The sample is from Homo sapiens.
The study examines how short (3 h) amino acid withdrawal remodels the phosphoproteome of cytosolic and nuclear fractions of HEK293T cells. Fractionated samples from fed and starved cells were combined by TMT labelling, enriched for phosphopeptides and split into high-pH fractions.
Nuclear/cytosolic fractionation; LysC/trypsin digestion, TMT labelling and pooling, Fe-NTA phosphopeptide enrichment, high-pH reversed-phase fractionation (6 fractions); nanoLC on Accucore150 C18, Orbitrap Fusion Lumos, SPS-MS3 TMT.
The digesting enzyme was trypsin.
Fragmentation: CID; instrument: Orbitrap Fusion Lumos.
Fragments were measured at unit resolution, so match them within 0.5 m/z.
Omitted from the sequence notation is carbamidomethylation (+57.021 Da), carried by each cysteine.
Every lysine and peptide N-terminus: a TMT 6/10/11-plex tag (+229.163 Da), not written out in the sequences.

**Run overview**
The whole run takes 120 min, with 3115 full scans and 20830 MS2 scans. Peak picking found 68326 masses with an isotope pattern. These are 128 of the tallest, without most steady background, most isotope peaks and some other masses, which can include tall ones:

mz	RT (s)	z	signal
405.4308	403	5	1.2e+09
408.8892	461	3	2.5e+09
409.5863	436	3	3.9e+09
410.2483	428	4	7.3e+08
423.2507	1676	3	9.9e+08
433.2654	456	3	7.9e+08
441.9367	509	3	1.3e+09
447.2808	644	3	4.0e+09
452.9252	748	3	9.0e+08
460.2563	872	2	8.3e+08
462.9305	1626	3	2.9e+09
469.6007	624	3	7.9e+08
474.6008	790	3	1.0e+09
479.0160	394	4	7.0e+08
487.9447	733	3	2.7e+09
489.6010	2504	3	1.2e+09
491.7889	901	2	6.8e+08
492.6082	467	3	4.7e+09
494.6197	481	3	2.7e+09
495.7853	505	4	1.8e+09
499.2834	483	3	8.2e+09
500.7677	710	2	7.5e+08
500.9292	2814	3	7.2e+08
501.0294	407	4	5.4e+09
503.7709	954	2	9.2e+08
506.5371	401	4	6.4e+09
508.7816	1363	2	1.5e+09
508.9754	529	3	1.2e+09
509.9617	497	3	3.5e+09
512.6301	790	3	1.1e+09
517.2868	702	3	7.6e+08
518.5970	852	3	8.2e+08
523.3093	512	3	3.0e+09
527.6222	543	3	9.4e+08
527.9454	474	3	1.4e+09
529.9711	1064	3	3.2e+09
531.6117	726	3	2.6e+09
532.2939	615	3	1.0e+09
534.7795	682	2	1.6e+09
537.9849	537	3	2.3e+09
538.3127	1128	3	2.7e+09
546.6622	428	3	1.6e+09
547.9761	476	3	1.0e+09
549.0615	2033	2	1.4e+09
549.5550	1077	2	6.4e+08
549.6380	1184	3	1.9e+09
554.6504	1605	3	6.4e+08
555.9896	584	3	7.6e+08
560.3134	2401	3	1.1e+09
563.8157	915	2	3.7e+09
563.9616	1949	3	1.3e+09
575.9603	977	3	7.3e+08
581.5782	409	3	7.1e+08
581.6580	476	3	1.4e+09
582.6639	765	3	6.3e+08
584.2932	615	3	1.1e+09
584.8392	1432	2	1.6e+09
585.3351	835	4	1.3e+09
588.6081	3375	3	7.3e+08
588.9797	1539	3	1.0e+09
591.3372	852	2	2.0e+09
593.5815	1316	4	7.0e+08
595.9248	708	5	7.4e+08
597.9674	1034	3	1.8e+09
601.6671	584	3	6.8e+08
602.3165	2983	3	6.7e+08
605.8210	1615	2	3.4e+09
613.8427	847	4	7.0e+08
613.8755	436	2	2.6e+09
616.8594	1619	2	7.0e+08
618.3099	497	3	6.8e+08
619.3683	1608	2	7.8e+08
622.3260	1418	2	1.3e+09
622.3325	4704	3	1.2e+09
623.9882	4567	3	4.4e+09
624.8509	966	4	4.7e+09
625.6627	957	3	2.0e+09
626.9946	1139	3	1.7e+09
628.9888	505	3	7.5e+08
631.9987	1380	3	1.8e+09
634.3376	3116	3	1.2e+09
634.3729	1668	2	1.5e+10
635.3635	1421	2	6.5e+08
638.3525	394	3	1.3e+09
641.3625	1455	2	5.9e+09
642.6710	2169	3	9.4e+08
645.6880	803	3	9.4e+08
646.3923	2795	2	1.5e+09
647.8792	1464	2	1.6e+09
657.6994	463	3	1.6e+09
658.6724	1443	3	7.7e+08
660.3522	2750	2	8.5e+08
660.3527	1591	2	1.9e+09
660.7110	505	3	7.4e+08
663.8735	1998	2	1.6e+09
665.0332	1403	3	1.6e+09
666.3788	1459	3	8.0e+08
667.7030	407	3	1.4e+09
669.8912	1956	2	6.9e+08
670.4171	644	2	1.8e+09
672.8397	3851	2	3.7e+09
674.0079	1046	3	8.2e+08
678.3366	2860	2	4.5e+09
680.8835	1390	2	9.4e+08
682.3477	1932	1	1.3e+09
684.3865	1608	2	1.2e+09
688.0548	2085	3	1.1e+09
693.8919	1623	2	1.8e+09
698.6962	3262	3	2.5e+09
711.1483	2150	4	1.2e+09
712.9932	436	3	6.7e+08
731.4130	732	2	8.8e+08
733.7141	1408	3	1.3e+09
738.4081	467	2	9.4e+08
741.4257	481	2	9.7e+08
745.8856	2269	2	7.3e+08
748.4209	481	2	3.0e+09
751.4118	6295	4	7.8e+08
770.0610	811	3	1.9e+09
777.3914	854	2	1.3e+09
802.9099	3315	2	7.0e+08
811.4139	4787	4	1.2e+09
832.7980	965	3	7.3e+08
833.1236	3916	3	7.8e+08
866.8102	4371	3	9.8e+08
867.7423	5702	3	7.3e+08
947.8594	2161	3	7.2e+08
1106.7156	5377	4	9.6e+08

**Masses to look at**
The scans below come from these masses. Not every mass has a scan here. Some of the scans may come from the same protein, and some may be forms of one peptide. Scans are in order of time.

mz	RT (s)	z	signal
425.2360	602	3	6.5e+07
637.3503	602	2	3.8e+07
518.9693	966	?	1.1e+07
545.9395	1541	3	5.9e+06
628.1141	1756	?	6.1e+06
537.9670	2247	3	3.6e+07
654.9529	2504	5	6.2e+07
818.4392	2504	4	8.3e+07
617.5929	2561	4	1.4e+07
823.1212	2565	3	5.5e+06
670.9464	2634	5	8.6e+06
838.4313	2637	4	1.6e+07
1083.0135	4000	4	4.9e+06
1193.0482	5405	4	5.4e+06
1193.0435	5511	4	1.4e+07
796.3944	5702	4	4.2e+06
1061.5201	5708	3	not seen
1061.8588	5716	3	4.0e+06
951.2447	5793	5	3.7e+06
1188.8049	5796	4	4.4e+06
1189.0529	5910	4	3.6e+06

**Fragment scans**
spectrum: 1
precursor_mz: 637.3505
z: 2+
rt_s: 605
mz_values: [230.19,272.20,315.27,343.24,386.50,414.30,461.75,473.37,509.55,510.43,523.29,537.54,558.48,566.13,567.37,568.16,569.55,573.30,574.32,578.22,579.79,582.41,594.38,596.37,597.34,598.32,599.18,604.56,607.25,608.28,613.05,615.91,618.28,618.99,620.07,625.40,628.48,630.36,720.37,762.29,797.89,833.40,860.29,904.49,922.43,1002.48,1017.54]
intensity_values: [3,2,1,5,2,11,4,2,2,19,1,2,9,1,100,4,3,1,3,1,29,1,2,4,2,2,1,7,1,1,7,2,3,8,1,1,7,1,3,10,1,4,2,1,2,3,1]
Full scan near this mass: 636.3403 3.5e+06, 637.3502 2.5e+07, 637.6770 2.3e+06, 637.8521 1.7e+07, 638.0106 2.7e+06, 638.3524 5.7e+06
Peaks accounted for:
mz,ion
272.20,y2+
343.24,b1+
414.30,b2+
596.37,y5+
597.34,y5+ M+1
628.48,prec-H2O++
762.29,y7-H3PO4+
833.40,y8-H3PO4+
860.29,y7+
904.49,b7-H3PO4+
1002.48,b7+
Peptide: LAPS(+79.97)PARPR, probability 98%
From: Insulin receptor substrate 4 (IRS4, O14654)

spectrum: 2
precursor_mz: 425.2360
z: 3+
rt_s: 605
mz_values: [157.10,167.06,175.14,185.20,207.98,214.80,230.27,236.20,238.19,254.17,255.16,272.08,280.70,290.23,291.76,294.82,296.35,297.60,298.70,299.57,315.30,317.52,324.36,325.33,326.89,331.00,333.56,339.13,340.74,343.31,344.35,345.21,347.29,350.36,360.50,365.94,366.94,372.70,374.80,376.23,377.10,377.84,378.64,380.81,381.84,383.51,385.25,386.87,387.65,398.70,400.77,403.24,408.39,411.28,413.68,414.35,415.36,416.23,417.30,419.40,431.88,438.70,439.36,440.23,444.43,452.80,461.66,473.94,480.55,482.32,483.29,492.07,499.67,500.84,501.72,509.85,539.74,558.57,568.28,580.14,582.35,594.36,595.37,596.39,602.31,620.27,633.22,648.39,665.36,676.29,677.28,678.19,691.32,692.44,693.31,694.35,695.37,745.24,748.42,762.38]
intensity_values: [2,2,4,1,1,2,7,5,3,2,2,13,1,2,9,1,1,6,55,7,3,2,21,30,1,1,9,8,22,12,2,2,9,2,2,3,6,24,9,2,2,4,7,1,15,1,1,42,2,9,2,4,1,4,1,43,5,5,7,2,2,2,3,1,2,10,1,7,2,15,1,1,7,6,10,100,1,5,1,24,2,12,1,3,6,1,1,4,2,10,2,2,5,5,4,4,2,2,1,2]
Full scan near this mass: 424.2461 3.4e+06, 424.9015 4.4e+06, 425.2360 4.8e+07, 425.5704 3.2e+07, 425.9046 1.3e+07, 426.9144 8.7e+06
The same neutral mass as scan 1, at another charge and at about the same time. The peaks in common include scan 1's b1+, b2+, y2+ and y5+.
Peaks accounted for:
mz,ion
175.14,y1+
272.08,y2+
298.70,y5++
315.30,a1+
333.56,y6-H3PO4++
343.31,b1+
374.80,b6-H3PO4++
381.84,y7-H3PO4++
414.35,b2+
415.36,b2+ M+1
452.80,b7-H3PO4++
482.32,y4-NH3+
483.29,y4-NH3+ M+1
501.72,b7++ or b8-H3PO4++
596.39,y5+
Peptide: LAPS(+79.97)PARPR, probability 99%
From: Insulin receptor substrate 4 (IRS4, O14654)

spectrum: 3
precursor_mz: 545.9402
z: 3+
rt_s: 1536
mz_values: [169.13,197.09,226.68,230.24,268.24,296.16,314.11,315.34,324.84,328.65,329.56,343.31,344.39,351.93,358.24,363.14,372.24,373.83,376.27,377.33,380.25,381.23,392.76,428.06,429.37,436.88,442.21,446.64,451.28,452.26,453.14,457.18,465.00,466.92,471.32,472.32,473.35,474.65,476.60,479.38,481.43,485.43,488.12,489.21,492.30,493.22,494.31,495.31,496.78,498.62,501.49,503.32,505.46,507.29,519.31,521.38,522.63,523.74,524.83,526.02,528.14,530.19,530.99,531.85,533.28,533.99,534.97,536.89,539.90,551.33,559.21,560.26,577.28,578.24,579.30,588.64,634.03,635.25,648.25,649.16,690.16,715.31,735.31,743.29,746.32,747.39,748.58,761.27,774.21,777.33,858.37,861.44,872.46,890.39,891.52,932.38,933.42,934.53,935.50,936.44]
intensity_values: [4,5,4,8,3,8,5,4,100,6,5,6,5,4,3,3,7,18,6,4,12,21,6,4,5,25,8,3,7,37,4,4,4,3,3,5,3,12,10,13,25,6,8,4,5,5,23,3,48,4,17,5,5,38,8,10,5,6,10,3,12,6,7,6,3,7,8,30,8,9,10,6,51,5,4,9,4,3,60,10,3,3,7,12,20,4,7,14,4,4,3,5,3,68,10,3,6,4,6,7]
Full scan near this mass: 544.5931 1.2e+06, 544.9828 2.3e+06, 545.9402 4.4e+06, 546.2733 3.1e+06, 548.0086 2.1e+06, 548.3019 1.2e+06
Peaks accounted for:
mz,ion
373.83,y6++
381.23,y3-H3PO4+ or b5++
436.88,b6-H2O++
452.26,y4-H3PO4+
453.14,y4-H3PO4+ M+1
481.43,y9-H3PO4++ or y8++
494.31,b7++
521.38,y9-H2O++
551.33,y5-H3PO4+
559.21,b3-H2O+
577.28,b3+
578.24,b3+ M+1
648.25,b10++
743.29,b5-H2O+
746.32,y6+
747.39,y6+ M+1
761.27,b5+
777.33,y7-H3PO4+
890.39,b6+
891.52,b6+ M+1
Peptide: FVTPSEPVAHS(+79.97)R, probability 99%
From: Insulin receptor substrate 4 (IRS4, O14654)

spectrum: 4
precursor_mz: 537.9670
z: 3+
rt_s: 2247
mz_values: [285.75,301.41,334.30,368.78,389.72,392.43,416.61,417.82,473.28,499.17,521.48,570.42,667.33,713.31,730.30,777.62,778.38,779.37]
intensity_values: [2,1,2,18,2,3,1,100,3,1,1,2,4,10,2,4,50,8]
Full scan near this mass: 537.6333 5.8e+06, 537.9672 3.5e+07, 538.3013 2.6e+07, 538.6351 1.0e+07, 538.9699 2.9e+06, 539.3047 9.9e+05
Peaks accounted for:
mz,ion
285.75,y3++
368.78,y5-H3PO4++
417.82,y5++
473.28,y2+
778.38,b6+
779.37,b6+ M+1
Peptide: VSPPPAPS(+79.97)PPK, probability 99%
From: Insulin receptor substrate 4 (IRS4, O14654)

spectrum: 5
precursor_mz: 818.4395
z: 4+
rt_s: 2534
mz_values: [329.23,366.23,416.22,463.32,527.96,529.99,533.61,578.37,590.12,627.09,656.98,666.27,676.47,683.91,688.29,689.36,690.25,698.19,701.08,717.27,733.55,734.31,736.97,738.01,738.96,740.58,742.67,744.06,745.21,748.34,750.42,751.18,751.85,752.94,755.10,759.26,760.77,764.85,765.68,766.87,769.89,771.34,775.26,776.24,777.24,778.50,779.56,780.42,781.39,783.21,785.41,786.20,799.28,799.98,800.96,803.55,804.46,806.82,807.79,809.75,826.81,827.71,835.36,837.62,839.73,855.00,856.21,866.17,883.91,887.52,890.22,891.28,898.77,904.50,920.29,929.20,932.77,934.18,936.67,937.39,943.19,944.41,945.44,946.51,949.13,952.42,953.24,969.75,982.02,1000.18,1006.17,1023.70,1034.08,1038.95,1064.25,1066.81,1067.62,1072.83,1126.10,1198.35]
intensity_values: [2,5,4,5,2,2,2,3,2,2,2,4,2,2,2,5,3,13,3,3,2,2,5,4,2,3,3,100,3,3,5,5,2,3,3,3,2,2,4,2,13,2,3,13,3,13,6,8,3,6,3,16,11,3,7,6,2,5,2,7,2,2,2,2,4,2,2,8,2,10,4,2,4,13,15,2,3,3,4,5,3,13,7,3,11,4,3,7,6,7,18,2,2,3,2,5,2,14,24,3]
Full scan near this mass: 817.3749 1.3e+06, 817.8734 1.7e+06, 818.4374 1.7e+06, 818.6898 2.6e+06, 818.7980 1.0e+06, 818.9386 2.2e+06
Peaks accounted for:
mz,ion
329.23,b1+
416.22,b2+
463.32,y2+
578.37,y3+
698.19,y8++
744.06,y14+++
778.50,b6+
779.56,b6+ M+1
799.28,y16-H3PO4+++ or y15+++
890.22,b14-H3PO4++
904.50,b20-H3PO4+++
920.29,y19+++
944.41,b8-H3PO4+
945.44,b8-H3PO4+ M+1
949.13,y21-H3PO4+++
Peptide: VSPPPAPS(+79.97)PPKAPDTNKEDDSK, probability 95%
From: Insulin receptor substrate 4 (IRS4, O14654)

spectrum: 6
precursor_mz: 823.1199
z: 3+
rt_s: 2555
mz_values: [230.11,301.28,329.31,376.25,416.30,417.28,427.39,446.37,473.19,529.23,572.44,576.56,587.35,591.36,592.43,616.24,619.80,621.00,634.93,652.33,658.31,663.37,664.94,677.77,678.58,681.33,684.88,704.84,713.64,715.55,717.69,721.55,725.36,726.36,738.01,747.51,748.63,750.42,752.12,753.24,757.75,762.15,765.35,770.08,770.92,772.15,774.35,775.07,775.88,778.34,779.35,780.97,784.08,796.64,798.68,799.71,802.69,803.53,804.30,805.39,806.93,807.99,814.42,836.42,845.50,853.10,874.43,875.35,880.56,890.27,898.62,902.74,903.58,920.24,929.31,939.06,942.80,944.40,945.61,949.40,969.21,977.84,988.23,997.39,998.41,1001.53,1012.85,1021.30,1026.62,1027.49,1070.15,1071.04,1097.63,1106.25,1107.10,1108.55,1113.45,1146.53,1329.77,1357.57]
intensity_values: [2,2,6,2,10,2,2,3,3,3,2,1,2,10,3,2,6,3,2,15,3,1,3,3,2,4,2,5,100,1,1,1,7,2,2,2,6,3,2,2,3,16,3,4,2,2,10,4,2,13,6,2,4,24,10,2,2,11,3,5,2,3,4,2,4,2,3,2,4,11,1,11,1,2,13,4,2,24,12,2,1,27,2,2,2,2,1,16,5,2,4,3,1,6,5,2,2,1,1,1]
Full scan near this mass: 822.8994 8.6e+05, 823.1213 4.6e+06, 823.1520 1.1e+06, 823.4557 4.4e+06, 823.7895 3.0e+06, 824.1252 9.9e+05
Peaks accounted for:
mz,ion
301.28,a1+
329.31,b1+
376.25,y1+
416.30,b2+
417.28,b2+ M+1
591.36,y3+
652.33,y14+++ or y15-H3PO4+++
664.94,y8++
713.64,y9++
748.63,b11-H3PO4++
784.08,b12-H3PO4++
796.64,y11-H3PO4++
803.53,y5+
845.50,y11++
874.43,y6+
875.35,y6+ M+1
880.56,y13-H3PO4++
890.27,b14-H3PO4++
929.31,y14-H3PO4++ or y13++
939.06,b14++
977.84,y15-H3PO4++ or y14++
1021.30,y16-H3PO4++
1026.62,y15++
1070.15,y16++
Peptide: VSPPPAPS(+79.97)PPKAPDTNK, probability 99%
From: Insulin receptor substrate 4 (IRS4, O14654)

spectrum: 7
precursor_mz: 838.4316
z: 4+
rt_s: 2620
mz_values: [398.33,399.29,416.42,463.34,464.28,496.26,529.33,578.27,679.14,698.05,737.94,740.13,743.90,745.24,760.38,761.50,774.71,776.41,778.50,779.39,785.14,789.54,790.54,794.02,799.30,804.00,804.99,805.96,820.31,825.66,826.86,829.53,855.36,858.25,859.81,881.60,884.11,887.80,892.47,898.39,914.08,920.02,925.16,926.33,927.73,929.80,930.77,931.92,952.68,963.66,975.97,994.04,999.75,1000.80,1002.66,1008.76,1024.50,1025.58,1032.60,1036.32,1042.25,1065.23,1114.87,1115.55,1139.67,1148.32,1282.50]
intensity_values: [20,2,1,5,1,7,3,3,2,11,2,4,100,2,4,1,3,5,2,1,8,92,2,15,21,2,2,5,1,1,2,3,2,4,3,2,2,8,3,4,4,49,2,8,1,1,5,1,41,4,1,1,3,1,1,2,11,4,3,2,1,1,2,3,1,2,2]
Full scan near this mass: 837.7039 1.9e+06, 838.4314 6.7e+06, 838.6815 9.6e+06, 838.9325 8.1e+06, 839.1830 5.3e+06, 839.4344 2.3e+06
Relative to scan 5, the neutral mass is about 79.97 Da heavier. The peaks in common include that scan's y2+, y3+, y8++ and y14+++. Shifted by that mass: scan 5's b2+ to 496.26.
Peaks accounted for:
mz,ion
398.33,b2-H3PO4+
399.29,b2-H3PO4+ M+1
463.34,y2+
464.28,y2+ M+1
496.26,b2+
578.27,y3+
698.05,y8++
743.90,y14+++
760.38,b6-H3PO4+
761.50,b6-H3PO4+ M+1
799.30,y16-H3PO4+++ or y15+++
887.80,y19-H3PO4+++ or y18+++
920.02,y20-H3PO4+++ or y19+++
952.68,y20+++
1024.50,b8-H3PO4+
1025.58,b8-H3PO4+ M+1
Peptide: VS(+79.97)PPPAPS(+79.97)PPKAPDTNKEDDSK, probability 90% / VS(+79.97)PPPAPSPPKAPDT(+79.97)NKEDDSK, probability 5%
The site of the modification is ambiguous.
From: Insulin receptor substrate 4 (IRS4, O14654)

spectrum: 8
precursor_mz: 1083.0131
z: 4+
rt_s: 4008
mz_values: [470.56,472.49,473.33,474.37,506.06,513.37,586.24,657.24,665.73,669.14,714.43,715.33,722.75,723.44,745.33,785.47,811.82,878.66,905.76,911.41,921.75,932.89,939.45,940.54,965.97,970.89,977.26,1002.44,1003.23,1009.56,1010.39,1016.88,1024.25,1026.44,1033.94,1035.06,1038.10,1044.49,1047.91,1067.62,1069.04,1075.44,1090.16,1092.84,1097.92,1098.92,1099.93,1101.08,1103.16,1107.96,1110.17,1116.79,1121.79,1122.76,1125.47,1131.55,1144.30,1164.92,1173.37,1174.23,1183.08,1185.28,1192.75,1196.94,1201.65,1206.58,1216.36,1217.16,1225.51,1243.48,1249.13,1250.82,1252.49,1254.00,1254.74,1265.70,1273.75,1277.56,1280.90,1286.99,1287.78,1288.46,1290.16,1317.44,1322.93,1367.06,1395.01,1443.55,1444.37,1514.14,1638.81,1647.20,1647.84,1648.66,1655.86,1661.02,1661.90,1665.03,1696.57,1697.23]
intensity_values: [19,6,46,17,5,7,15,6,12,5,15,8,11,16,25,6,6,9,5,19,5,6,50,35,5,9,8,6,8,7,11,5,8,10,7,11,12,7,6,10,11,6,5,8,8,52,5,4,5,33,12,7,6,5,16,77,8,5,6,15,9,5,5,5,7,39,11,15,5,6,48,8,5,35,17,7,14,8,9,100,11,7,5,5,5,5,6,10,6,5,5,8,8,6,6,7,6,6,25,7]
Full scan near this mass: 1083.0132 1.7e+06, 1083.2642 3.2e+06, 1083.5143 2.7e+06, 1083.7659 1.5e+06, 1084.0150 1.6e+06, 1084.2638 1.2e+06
Peaks accounted for:
mz,ion
470.56,y8++
473.33,y2+
474.37,y2+ M+1
513.37,b3+
586.24,y3+
657.24,y4+
665.73,b8++
714.43,y5+
715.33,y5+ M+1
722.75,b9++
785.47,y6+
939.45,y8+
940.54,y8+ M+1
1010.39,y9+
1067.62,b6-H2O+
1443.55,y22++
1647.20,b23-H3PO4++
Peptide: APDTNKEDDSKDNDSES(+79.97)DYM(+15.99)FMAPGAGAIPK, probability 30% / APDTNKEDDSKDNDSES(+79.97)DYMFM(+15.99)APGAGAIPK, probability 20% / APDTNKEDDSKDNDS(+79.97)ESDYMFM(+15.99)APGAGAIPK, probability 20% / APDTNKEDDS(+79.97)KDNDSESDYMFM(+15.99)APGAGAIPK, probability 15% / other, probability 15%
The site of the modification is ambiguous.
From: Insulin receptor substrate 4 (IRS4, O14654)

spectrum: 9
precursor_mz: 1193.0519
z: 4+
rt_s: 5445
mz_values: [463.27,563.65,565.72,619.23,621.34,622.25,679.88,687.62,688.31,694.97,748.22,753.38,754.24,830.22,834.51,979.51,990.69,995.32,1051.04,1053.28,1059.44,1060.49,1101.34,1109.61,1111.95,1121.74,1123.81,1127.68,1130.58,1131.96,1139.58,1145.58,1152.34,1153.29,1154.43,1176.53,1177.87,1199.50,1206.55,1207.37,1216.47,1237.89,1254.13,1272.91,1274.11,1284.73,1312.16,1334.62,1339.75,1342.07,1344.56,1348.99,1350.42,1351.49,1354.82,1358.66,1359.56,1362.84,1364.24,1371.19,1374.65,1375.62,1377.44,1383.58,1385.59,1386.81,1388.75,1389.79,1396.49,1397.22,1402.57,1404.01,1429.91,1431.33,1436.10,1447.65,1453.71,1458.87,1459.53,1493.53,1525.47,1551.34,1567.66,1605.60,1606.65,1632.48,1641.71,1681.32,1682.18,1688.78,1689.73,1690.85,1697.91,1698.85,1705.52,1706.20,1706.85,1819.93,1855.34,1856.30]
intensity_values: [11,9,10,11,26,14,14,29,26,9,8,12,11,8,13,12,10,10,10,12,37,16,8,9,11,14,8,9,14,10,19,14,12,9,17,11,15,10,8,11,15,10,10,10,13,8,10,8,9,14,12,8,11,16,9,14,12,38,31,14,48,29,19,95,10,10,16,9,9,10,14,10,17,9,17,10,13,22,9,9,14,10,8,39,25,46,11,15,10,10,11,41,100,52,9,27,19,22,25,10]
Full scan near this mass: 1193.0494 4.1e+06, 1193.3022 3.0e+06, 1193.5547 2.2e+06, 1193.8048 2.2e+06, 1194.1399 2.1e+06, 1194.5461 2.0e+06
Peaks accounted for:
mz,ion
463.27,y2+
621.34,y4+
834.51,y6+
979.51,y16++ or y26+++
1059.44,y8+
1060.49,y8+ M+1
1130.58,y9+
1177.87,y20++
1358.66,y11+
1359.56,y11+ M+1
1362.84,b22++
1493.53,b25++
1605.60,b11+
1606.65,b11+ M+1
1819.93,b30++
1855.34,b31++
Peptide: AFDEDEDDPY(+79.97)VPMRPGVATPLVSSSDYM(+15.99)PMAPQNVSASK with an M+1 precursor, probability 40% / AFDEDEDDPY(+79.97)VPMRPGVATPLVSSSDYMPM(+15.99)APQNVSASK with an M+1 precursor, probability 25% / AFDEDEDDPYVPMRPGVAT(+79.97)PLVSSSDYMPM(+15.99)APQNVSASK with an M+1 precursor, probability 10% / other, probability 25%
The site of the modification is ambiguous.
From: Insulin receptor substrate 4 (IRS4, O14654), if the peptide is right

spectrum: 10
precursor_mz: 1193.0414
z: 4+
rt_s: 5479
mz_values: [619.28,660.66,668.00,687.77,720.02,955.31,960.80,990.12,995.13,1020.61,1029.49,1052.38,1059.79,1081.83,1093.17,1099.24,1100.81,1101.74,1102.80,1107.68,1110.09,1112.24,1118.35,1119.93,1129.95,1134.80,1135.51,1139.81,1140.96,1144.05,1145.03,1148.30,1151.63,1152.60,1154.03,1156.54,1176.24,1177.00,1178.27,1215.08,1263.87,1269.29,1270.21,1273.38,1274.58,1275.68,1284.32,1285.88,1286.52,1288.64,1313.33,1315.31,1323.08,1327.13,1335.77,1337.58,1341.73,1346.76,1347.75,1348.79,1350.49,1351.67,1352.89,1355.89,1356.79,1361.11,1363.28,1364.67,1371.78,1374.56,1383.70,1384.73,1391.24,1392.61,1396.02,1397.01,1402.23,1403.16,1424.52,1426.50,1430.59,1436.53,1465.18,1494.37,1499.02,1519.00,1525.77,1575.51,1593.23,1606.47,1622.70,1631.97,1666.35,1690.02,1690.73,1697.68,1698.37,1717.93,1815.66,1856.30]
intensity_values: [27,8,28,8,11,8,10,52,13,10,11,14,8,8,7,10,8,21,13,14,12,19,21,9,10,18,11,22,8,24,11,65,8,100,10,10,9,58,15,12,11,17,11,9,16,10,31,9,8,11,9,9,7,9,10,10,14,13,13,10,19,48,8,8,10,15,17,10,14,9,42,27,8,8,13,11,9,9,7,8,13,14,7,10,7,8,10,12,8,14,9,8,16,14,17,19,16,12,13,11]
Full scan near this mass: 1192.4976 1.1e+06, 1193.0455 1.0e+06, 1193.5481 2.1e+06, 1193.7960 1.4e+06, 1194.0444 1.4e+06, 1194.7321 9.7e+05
Peaks accounted for: -
Peptide: unidentified

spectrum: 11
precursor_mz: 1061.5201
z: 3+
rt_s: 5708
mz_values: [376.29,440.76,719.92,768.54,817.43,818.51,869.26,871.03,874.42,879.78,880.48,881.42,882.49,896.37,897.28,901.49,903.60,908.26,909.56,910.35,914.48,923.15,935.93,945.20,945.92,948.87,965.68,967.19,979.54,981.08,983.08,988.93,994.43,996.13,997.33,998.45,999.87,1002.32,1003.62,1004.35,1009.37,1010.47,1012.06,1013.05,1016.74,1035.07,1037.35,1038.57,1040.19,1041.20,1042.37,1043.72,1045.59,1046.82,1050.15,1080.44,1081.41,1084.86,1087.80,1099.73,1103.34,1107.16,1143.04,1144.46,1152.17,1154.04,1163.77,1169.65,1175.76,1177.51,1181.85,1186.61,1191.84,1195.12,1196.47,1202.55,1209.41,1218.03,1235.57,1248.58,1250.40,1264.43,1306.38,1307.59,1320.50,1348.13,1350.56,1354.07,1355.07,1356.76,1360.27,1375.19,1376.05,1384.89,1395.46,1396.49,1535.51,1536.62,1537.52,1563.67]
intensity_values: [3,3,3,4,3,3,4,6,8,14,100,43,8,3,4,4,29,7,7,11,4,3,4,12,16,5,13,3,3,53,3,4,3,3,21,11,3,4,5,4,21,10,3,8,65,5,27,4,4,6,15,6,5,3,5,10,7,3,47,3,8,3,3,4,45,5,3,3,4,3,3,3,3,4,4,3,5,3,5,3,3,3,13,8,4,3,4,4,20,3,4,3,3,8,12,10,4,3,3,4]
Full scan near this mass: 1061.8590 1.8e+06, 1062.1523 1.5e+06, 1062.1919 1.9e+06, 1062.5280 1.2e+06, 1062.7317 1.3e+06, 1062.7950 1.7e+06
Peaks accounted for:
mz,ion
376.29,y1+
869.26,b6+
880.48,y5+
881.42,y5+ M+1
896.37,b17-H3PO4++
910.35,b16++
945.92,b17++
981.08,b18++
997.33,b7+
998.45,b7+ M+1
1009.37,y6+
1010.47,y6+ M+1
1016.74,b19++
1080.44,y7+
1081.41,y7+ M+1
1087.80,b21++
1152.17,b22++
1209.41,b9+
1348.13,y26-H3PO4++
1355.07,b26-H3PO4++
1395.46,b11+
1396.49,b11+ M+1
1563.67,b13+
Peptide: CGT(+79.97)LGAQPDGEPAALAAAAAAEPPFYK, probability 90%
From: Insulin receptor substrate 4 (IRS4, O14654)

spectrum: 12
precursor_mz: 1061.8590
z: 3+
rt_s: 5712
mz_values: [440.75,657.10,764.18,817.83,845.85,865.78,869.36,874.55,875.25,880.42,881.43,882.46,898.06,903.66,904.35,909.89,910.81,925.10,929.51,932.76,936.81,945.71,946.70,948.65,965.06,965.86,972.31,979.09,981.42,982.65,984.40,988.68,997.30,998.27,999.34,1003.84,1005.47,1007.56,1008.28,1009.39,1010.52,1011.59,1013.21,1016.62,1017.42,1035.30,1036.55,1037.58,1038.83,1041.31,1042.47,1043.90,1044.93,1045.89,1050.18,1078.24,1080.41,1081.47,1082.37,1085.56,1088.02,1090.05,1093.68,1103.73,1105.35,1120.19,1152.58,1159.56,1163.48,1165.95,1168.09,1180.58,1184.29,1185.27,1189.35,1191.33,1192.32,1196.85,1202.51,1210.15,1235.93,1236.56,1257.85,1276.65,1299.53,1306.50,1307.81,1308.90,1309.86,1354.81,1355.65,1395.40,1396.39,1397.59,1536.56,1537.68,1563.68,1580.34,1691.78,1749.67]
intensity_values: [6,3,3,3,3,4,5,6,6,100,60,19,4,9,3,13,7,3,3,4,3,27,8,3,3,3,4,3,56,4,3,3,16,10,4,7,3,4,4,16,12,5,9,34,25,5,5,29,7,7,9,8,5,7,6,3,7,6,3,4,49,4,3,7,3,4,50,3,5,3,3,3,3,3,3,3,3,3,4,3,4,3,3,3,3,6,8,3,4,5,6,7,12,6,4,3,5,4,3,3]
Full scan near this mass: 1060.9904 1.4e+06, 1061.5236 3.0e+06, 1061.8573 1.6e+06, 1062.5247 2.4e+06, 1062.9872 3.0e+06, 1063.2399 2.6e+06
Peaks accounted for:
mz,ion
845.85,y15++
869.36,b6+
880.42,y5+
881.43,y5+ M+1
909.89,b16++
945.71,b17++
981.42,b18++
997.30,b7+
998.27,b7+ M+1
1009.39,y6+
1010.52,y6+ M+1
1016.62,b19++
1080.41,y7+
1093.68,y20++
1395.40,b11+
1536.56,b14-H3PO4+
1537.68,b14-H3PO4+ M+1
1563.68,b13+
Peptide: CGT(+79.97)LGAQPDGEPAALAAAAAAEPPFYK with an M+1 precursor, probability 65% / CGT(+79.97)LGAQ(+0.98)PDGEPAALAAAAAAEPPFYK, probability 25%
The extra dalton could be deamidation or an isotope peak.
From: Insulin receptor substrate 4 (IRS4, O14654)

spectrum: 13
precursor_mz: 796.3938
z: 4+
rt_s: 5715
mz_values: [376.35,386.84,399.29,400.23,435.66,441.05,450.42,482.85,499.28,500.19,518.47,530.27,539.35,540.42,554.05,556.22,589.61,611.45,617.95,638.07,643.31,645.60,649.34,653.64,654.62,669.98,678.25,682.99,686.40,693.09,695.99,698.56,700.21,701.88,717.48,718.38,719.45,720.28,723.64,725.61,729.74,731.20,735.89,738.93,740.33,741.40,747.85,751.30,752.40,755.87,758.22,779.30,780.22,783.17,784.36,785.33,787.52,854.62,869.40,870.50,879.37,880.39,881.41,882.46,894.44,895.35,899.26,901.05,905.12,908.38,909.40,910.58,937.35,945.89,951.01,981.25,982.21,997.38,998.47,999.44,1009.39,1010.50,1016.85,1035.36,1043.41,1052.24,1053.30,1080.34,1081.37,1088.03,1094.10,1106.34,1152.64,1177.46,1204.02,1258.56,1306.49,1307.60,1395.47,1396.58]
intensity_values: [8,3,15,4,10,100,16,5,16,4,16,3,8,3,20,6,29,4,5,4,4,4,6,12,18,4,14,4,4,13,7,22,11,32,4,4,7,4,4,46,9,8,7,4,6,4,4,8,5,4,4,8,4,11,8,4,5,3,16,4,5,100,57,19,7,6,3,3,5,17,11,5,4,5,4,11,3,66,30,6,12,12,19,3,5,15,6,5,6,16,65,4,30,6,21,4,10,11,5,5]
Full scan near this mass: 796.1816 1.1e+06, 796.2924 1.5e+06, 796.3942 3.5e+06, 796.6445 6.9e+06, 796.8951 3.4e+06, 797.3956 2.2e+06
Same neutral mass as scan 11, in a different charge state and at about the same time. Recurring here: that scan's b6+, b7+, b11+, b18++, b19++, y5+ and y6+.
Peaks accounted for:
mz,ion
441.05,y5++
530.27,b3-H3PO4+
539.35,y2+
540.42,y2+ M+1
643.31,b4-H3PO4+
686.40,y3+
700.21,b5-H3PO4+
783.17,y4+
869.40,b6+
870.50,b6+ M+1
880.39,y5+
881.41,y5+ M+1
894.44,y16++
981.25,b18++
997.38,b7+
998.47,b7+ M+1
1009.39,y6+
1016.85,b19++
1052.24,b20++
1395.47,b11+
1396.58,b11+ M+1
Peptide: CGT(+79.97)LGAQPDGEPAALAAAAAAEPPFYK, probability 99%
From: Insulin receptor substrate 4 (IRS4, O14654)

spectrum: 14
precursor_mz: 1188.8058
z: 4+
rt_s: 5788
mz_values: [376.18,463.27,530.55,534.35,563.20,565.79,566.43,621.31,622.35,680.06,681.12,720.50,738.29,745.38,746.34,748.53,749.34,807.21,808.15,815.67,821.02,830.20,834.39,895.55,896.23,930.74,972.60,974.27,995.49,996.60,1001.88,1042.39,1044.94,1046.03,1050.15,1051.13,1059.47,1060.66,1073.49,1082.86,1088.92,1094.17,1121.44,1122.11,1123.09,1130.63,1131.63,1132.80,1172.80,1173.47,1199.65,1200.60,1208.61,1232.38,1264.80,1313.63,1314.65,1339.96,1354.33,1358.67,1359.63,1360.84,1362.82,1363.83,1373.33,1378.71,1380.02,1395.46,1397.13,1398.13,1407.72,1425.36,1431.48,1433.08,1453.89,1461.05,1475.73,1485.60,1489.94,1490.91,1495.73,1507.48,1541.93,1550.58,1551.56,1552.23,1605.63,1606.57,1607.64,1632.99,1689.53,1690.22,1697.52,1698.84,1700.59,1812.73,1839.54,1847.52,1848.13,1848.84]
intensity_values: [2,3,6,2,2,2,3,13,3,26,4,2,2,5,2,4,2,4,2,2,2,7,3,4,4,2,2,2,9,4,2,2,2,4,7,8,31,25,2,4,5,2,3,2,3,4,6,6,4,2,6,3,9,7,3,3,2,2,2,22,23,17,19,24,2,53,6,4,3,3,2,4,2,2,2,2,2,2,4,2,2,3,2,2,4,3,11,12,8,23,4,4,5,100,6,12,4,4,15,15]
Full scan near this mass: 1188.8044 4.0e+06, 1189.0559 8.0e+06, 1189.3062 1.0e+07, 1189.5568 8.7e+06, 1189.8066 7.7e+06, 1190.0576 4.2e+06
Peaks accounted for:
mz,ion
376.18,y1+
463.27,y2+
534.35,y3+
563.20,b3+
565.79,y9++
621.31,y4+
622.35,y4+ M+1
680.06,y11++
720.50,y5+
807.21,b5+
808.15,b5+ M+1
834.39,y6+
995.49,b14++
1051.13,b7+
1059.47,y8+
1060.66,y8+ M+1
1122.11,b17++
1130.63,y9+
1358.67,y11+
1359.63,y11+ M+1
1362.82,b22++
1550.58,b26++
1605.63,b11+
1606.57,b11+ M+1
1847.52,b31++
Peptide: AFDEDEDDPY(+79.97)VPMRPGVATPLVSSSDYMPMAPQNVSASK, probability 75% / AFDEDEDDPYVPMRPGVAT(+79.97)PLVSSSDYMPMAPQNVSASK, probability 15%
The site of the modification is ambiguous.
From: Insulin receptor substrate 4 (IRS4, O14654)

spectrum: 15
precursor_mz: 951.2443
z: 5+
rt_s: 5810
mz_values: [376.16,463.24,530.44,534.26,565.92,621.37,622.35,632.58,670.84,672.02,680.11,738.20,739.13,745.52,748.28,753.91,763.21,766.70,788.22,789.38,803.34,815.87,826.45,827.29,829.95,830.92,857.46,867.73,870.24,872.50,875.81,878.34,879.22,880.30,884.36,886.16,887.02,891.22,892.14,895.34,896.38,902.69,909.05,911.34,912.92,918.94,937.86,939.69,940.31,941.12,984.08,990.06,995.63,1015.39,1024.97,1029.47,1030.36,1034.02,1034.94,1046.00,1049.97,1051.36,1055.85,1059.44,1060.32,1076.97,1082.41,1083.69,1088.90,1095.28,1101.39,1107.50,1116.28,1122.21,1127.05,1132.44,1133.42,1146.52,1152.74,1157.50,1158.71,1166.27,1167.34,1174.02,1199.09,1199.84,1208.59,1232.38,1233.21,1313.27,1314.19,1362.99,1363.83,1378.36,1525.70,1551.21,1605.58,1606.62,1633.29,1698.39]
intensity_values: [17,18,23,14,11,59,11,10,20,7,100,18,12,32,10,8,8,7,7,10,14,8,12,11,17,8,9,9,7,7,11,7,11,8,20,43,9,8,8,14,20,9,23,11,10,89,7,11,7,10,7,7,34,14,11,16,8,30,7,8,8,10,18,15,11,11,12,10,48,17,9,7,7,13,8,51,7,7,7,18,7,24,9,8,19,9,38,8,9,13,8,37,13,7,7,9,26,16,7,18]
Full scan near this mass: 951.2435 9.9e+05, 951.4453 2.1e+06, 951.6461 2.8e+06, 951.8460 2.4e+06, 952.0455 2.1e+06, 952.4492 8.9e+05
Peaks accounted for:
mz,ion
376.16,y1+
463.24,y2+
530.44,y8++
534.26,y3+
565.92,y9++
621.37,y4+
622.35,y4+ M+1
680.11,y11++
745.52,y12++
789.38,b5-H2O+
884.36,y14++
995.63,b14++
1049.97,y28+++
1051.36,b7+
1059.44,y8+
1060.32,y8+ M+1
1122.21,b17++
1157.50,b18++
1166.27,b8+
1167.34,b8+ M+1
1199.09,b19-H2O++
1313.27,b21++
1362.99,b22++
1525.70,y27++
1605.58,b11+
1606.62,b11+ M+1
Peptide: AFDEDEDDPY(+79.97)VPMRPGVATPLVSSSDYMPMAPQNVSASK, probability 85% / AFDEDEDDPYVPMRPGVAT(+79.97)PLVSSSDYMPMAPQNVSASK, probability 5%
The site of the modification is ambiguous.
From: Insulin receptor substrate 4 (IRS4, O14654)

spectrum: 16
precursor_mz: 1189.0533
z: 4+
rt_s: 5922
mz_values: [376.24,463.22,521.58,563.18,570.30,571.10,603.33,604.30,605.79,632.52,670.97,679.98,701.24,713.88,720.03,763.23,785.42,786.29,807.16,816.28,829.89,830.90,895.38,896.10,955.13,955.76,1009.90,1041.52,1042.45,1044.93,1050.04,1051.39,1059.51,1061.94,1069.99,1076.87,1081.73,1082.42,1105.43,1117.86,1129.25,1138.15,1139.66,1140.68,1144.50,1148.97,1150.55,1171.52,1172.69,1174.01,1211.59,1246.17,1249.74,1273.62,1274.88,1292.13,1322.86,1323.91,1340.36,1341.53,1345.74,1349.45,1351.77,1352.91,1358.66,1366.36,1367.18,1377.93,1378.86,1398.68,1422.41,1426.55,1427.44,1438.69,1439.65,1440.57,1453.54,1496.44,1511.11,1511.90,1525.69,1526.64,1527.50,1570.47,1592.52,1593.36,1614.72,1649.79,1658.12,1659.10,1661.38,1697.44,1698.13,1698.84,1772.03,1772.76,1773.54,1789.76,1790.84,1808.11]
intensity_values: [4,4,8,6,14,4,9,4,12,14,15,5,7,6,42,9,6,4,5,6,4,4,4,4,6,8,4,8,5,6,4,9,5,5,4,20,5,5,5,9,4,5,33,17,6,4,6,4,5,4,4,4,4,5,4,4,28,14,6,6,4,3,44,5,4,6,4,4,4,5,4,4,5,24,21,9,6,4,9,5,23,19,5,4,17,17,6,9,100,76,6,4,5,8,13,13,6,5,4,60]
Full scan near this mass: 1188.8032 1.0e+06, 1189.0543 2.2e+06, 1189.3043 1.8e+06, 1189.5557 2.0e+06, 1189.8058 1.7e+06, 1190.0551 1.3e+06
Peaks accounted for:
mz,ion
376.24,y1+
463.22,y2+
521.58,y8-H3PO4++ or y7++
563.18,b3+
570.30,y8++
603.33,y4-H3PO4+
604.30,y4-H3PO4+ M+1
605.79,y9++
632.52,b9++
670.97,y11-H3PO4++
701.24,y4+
720.03,y11++
1041.52,y8-H3PO4+
1051.39,b7+
1076.87,y28+++
1117.86,b18++
1139.66,y8+
1140.68,y8+ M+1
1322.86,b22++
1366.36,b23++
1422.41,y25++
1426.55,b10+
1438.69,y11+
1439.65,y11+ M+1
1511.11,b26++
1525.69,b11+
1526.64,b11+ M+1
1592.52,b27++
1658.12,b28++
1772.03,b30++
Peptide: AFDEDEDDPYVPMRPGVATPLVSSSDYMPMAPQNVS(+79.97)ASK with an M+1 precursor, probability 80% / AFDEDEDDPYVPMRPGVATPLVSSSDYMPMAPQNVSAS(+79.97)K with an M+1 precursor, probability 15%
The site of the modification is ambiguous.
From: Insulin receptor substrate 4 (IRS4, O14654)

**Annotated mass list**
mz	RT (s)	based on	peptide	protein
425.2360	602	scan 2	LAPS(+79.97)PARPR	IRS4
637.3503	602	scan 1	LAPS(+79.97)PARPR	IRS4
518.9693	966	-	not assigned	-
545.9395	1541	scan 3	FVTPSEPVAHS(+79.97)R	IRS4
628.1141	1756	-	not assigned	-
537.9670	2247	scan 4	VSPPPAPS(+79.97)PPK	IRS4
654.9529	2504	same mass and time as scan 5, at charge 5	VSPPPAPS(+79.97)PPKAPDTNKEDDSK	IRS4
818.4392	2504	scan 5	VSPPPAPS(+79.97)PPKAPDTNKEDDSK	IRS4
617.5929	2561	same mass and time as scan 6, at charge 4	VSPPPAPS(+79.97)PPKAPDTNK	IRS4
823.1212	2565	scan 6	VSPPPAPS(+79.97)PPKAPDTNK	IRS4
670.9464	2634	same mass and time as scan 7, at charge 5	VS(+79.97)PPPAPS(+79.97)PPKAPDTNKEDDSK (site uncertain)	IRS4
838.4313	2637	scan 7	VS(+79.97)PPPAPS(+79.97)PPKAPDTNKEDDSK (site uncertain)	IRS4
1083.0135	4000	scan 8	APDTNKEDDSKDNDSES(+79.97)DYM(+15.99)FMAPGAGAIPK (site uncertain)	IRS4
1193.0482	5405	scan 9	AFDEDEDDPY(+79.97)VPMRPGVATPLVSSSDYM(+15.99)PMAPQNVSASK with an M+1 precursor (only a guess)	IRS4, if the peptide is right
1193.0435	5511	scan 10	not assigned	-
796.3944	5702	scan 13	CGT(+79.97)LGAQPDGEPAALAAAAAAEPPFYK	IRS4
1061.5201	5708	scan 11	CGT(+79.97)LGAQPDGEPAALAAAAAAEPPFYK	IRS4
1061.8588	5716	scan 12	CGT(+79.97)LGAQPDGEPAALAAAAAAEPPFYK with an M+1 precursor (uncertain)	IRS4
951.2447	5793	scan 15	AFDEDEDDPY(+79.97)VPMRPGVATPLVSSSDYMPMAPQNVSASK (site uncertain)	IRS4
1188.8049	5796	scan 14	AFDEDEDDPY(+79.97)VPMRPGVATPLVSSSDYMPMAPQNVSASK (site uncertain)	IRS4
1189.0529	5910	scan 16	AFDEDEDDPYVPMRPGVATPLVSSSDYMPMAPQNVS(+79.97)ASK with an M+1 precursor (site uncertain)	IRS4

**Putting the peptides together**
- Scans 1, 2, 3, 4, 5, 6, 7, 8, 11, 12, 13, 14, 15 and 16: 8 peptides of Insulin receptor substrate 4 (IRS4, O14654). These scans cover residues 206-232, 399-410, 436-444, 691-729 and 750-791 of its 1257 residues. Scan 9 may belong here too.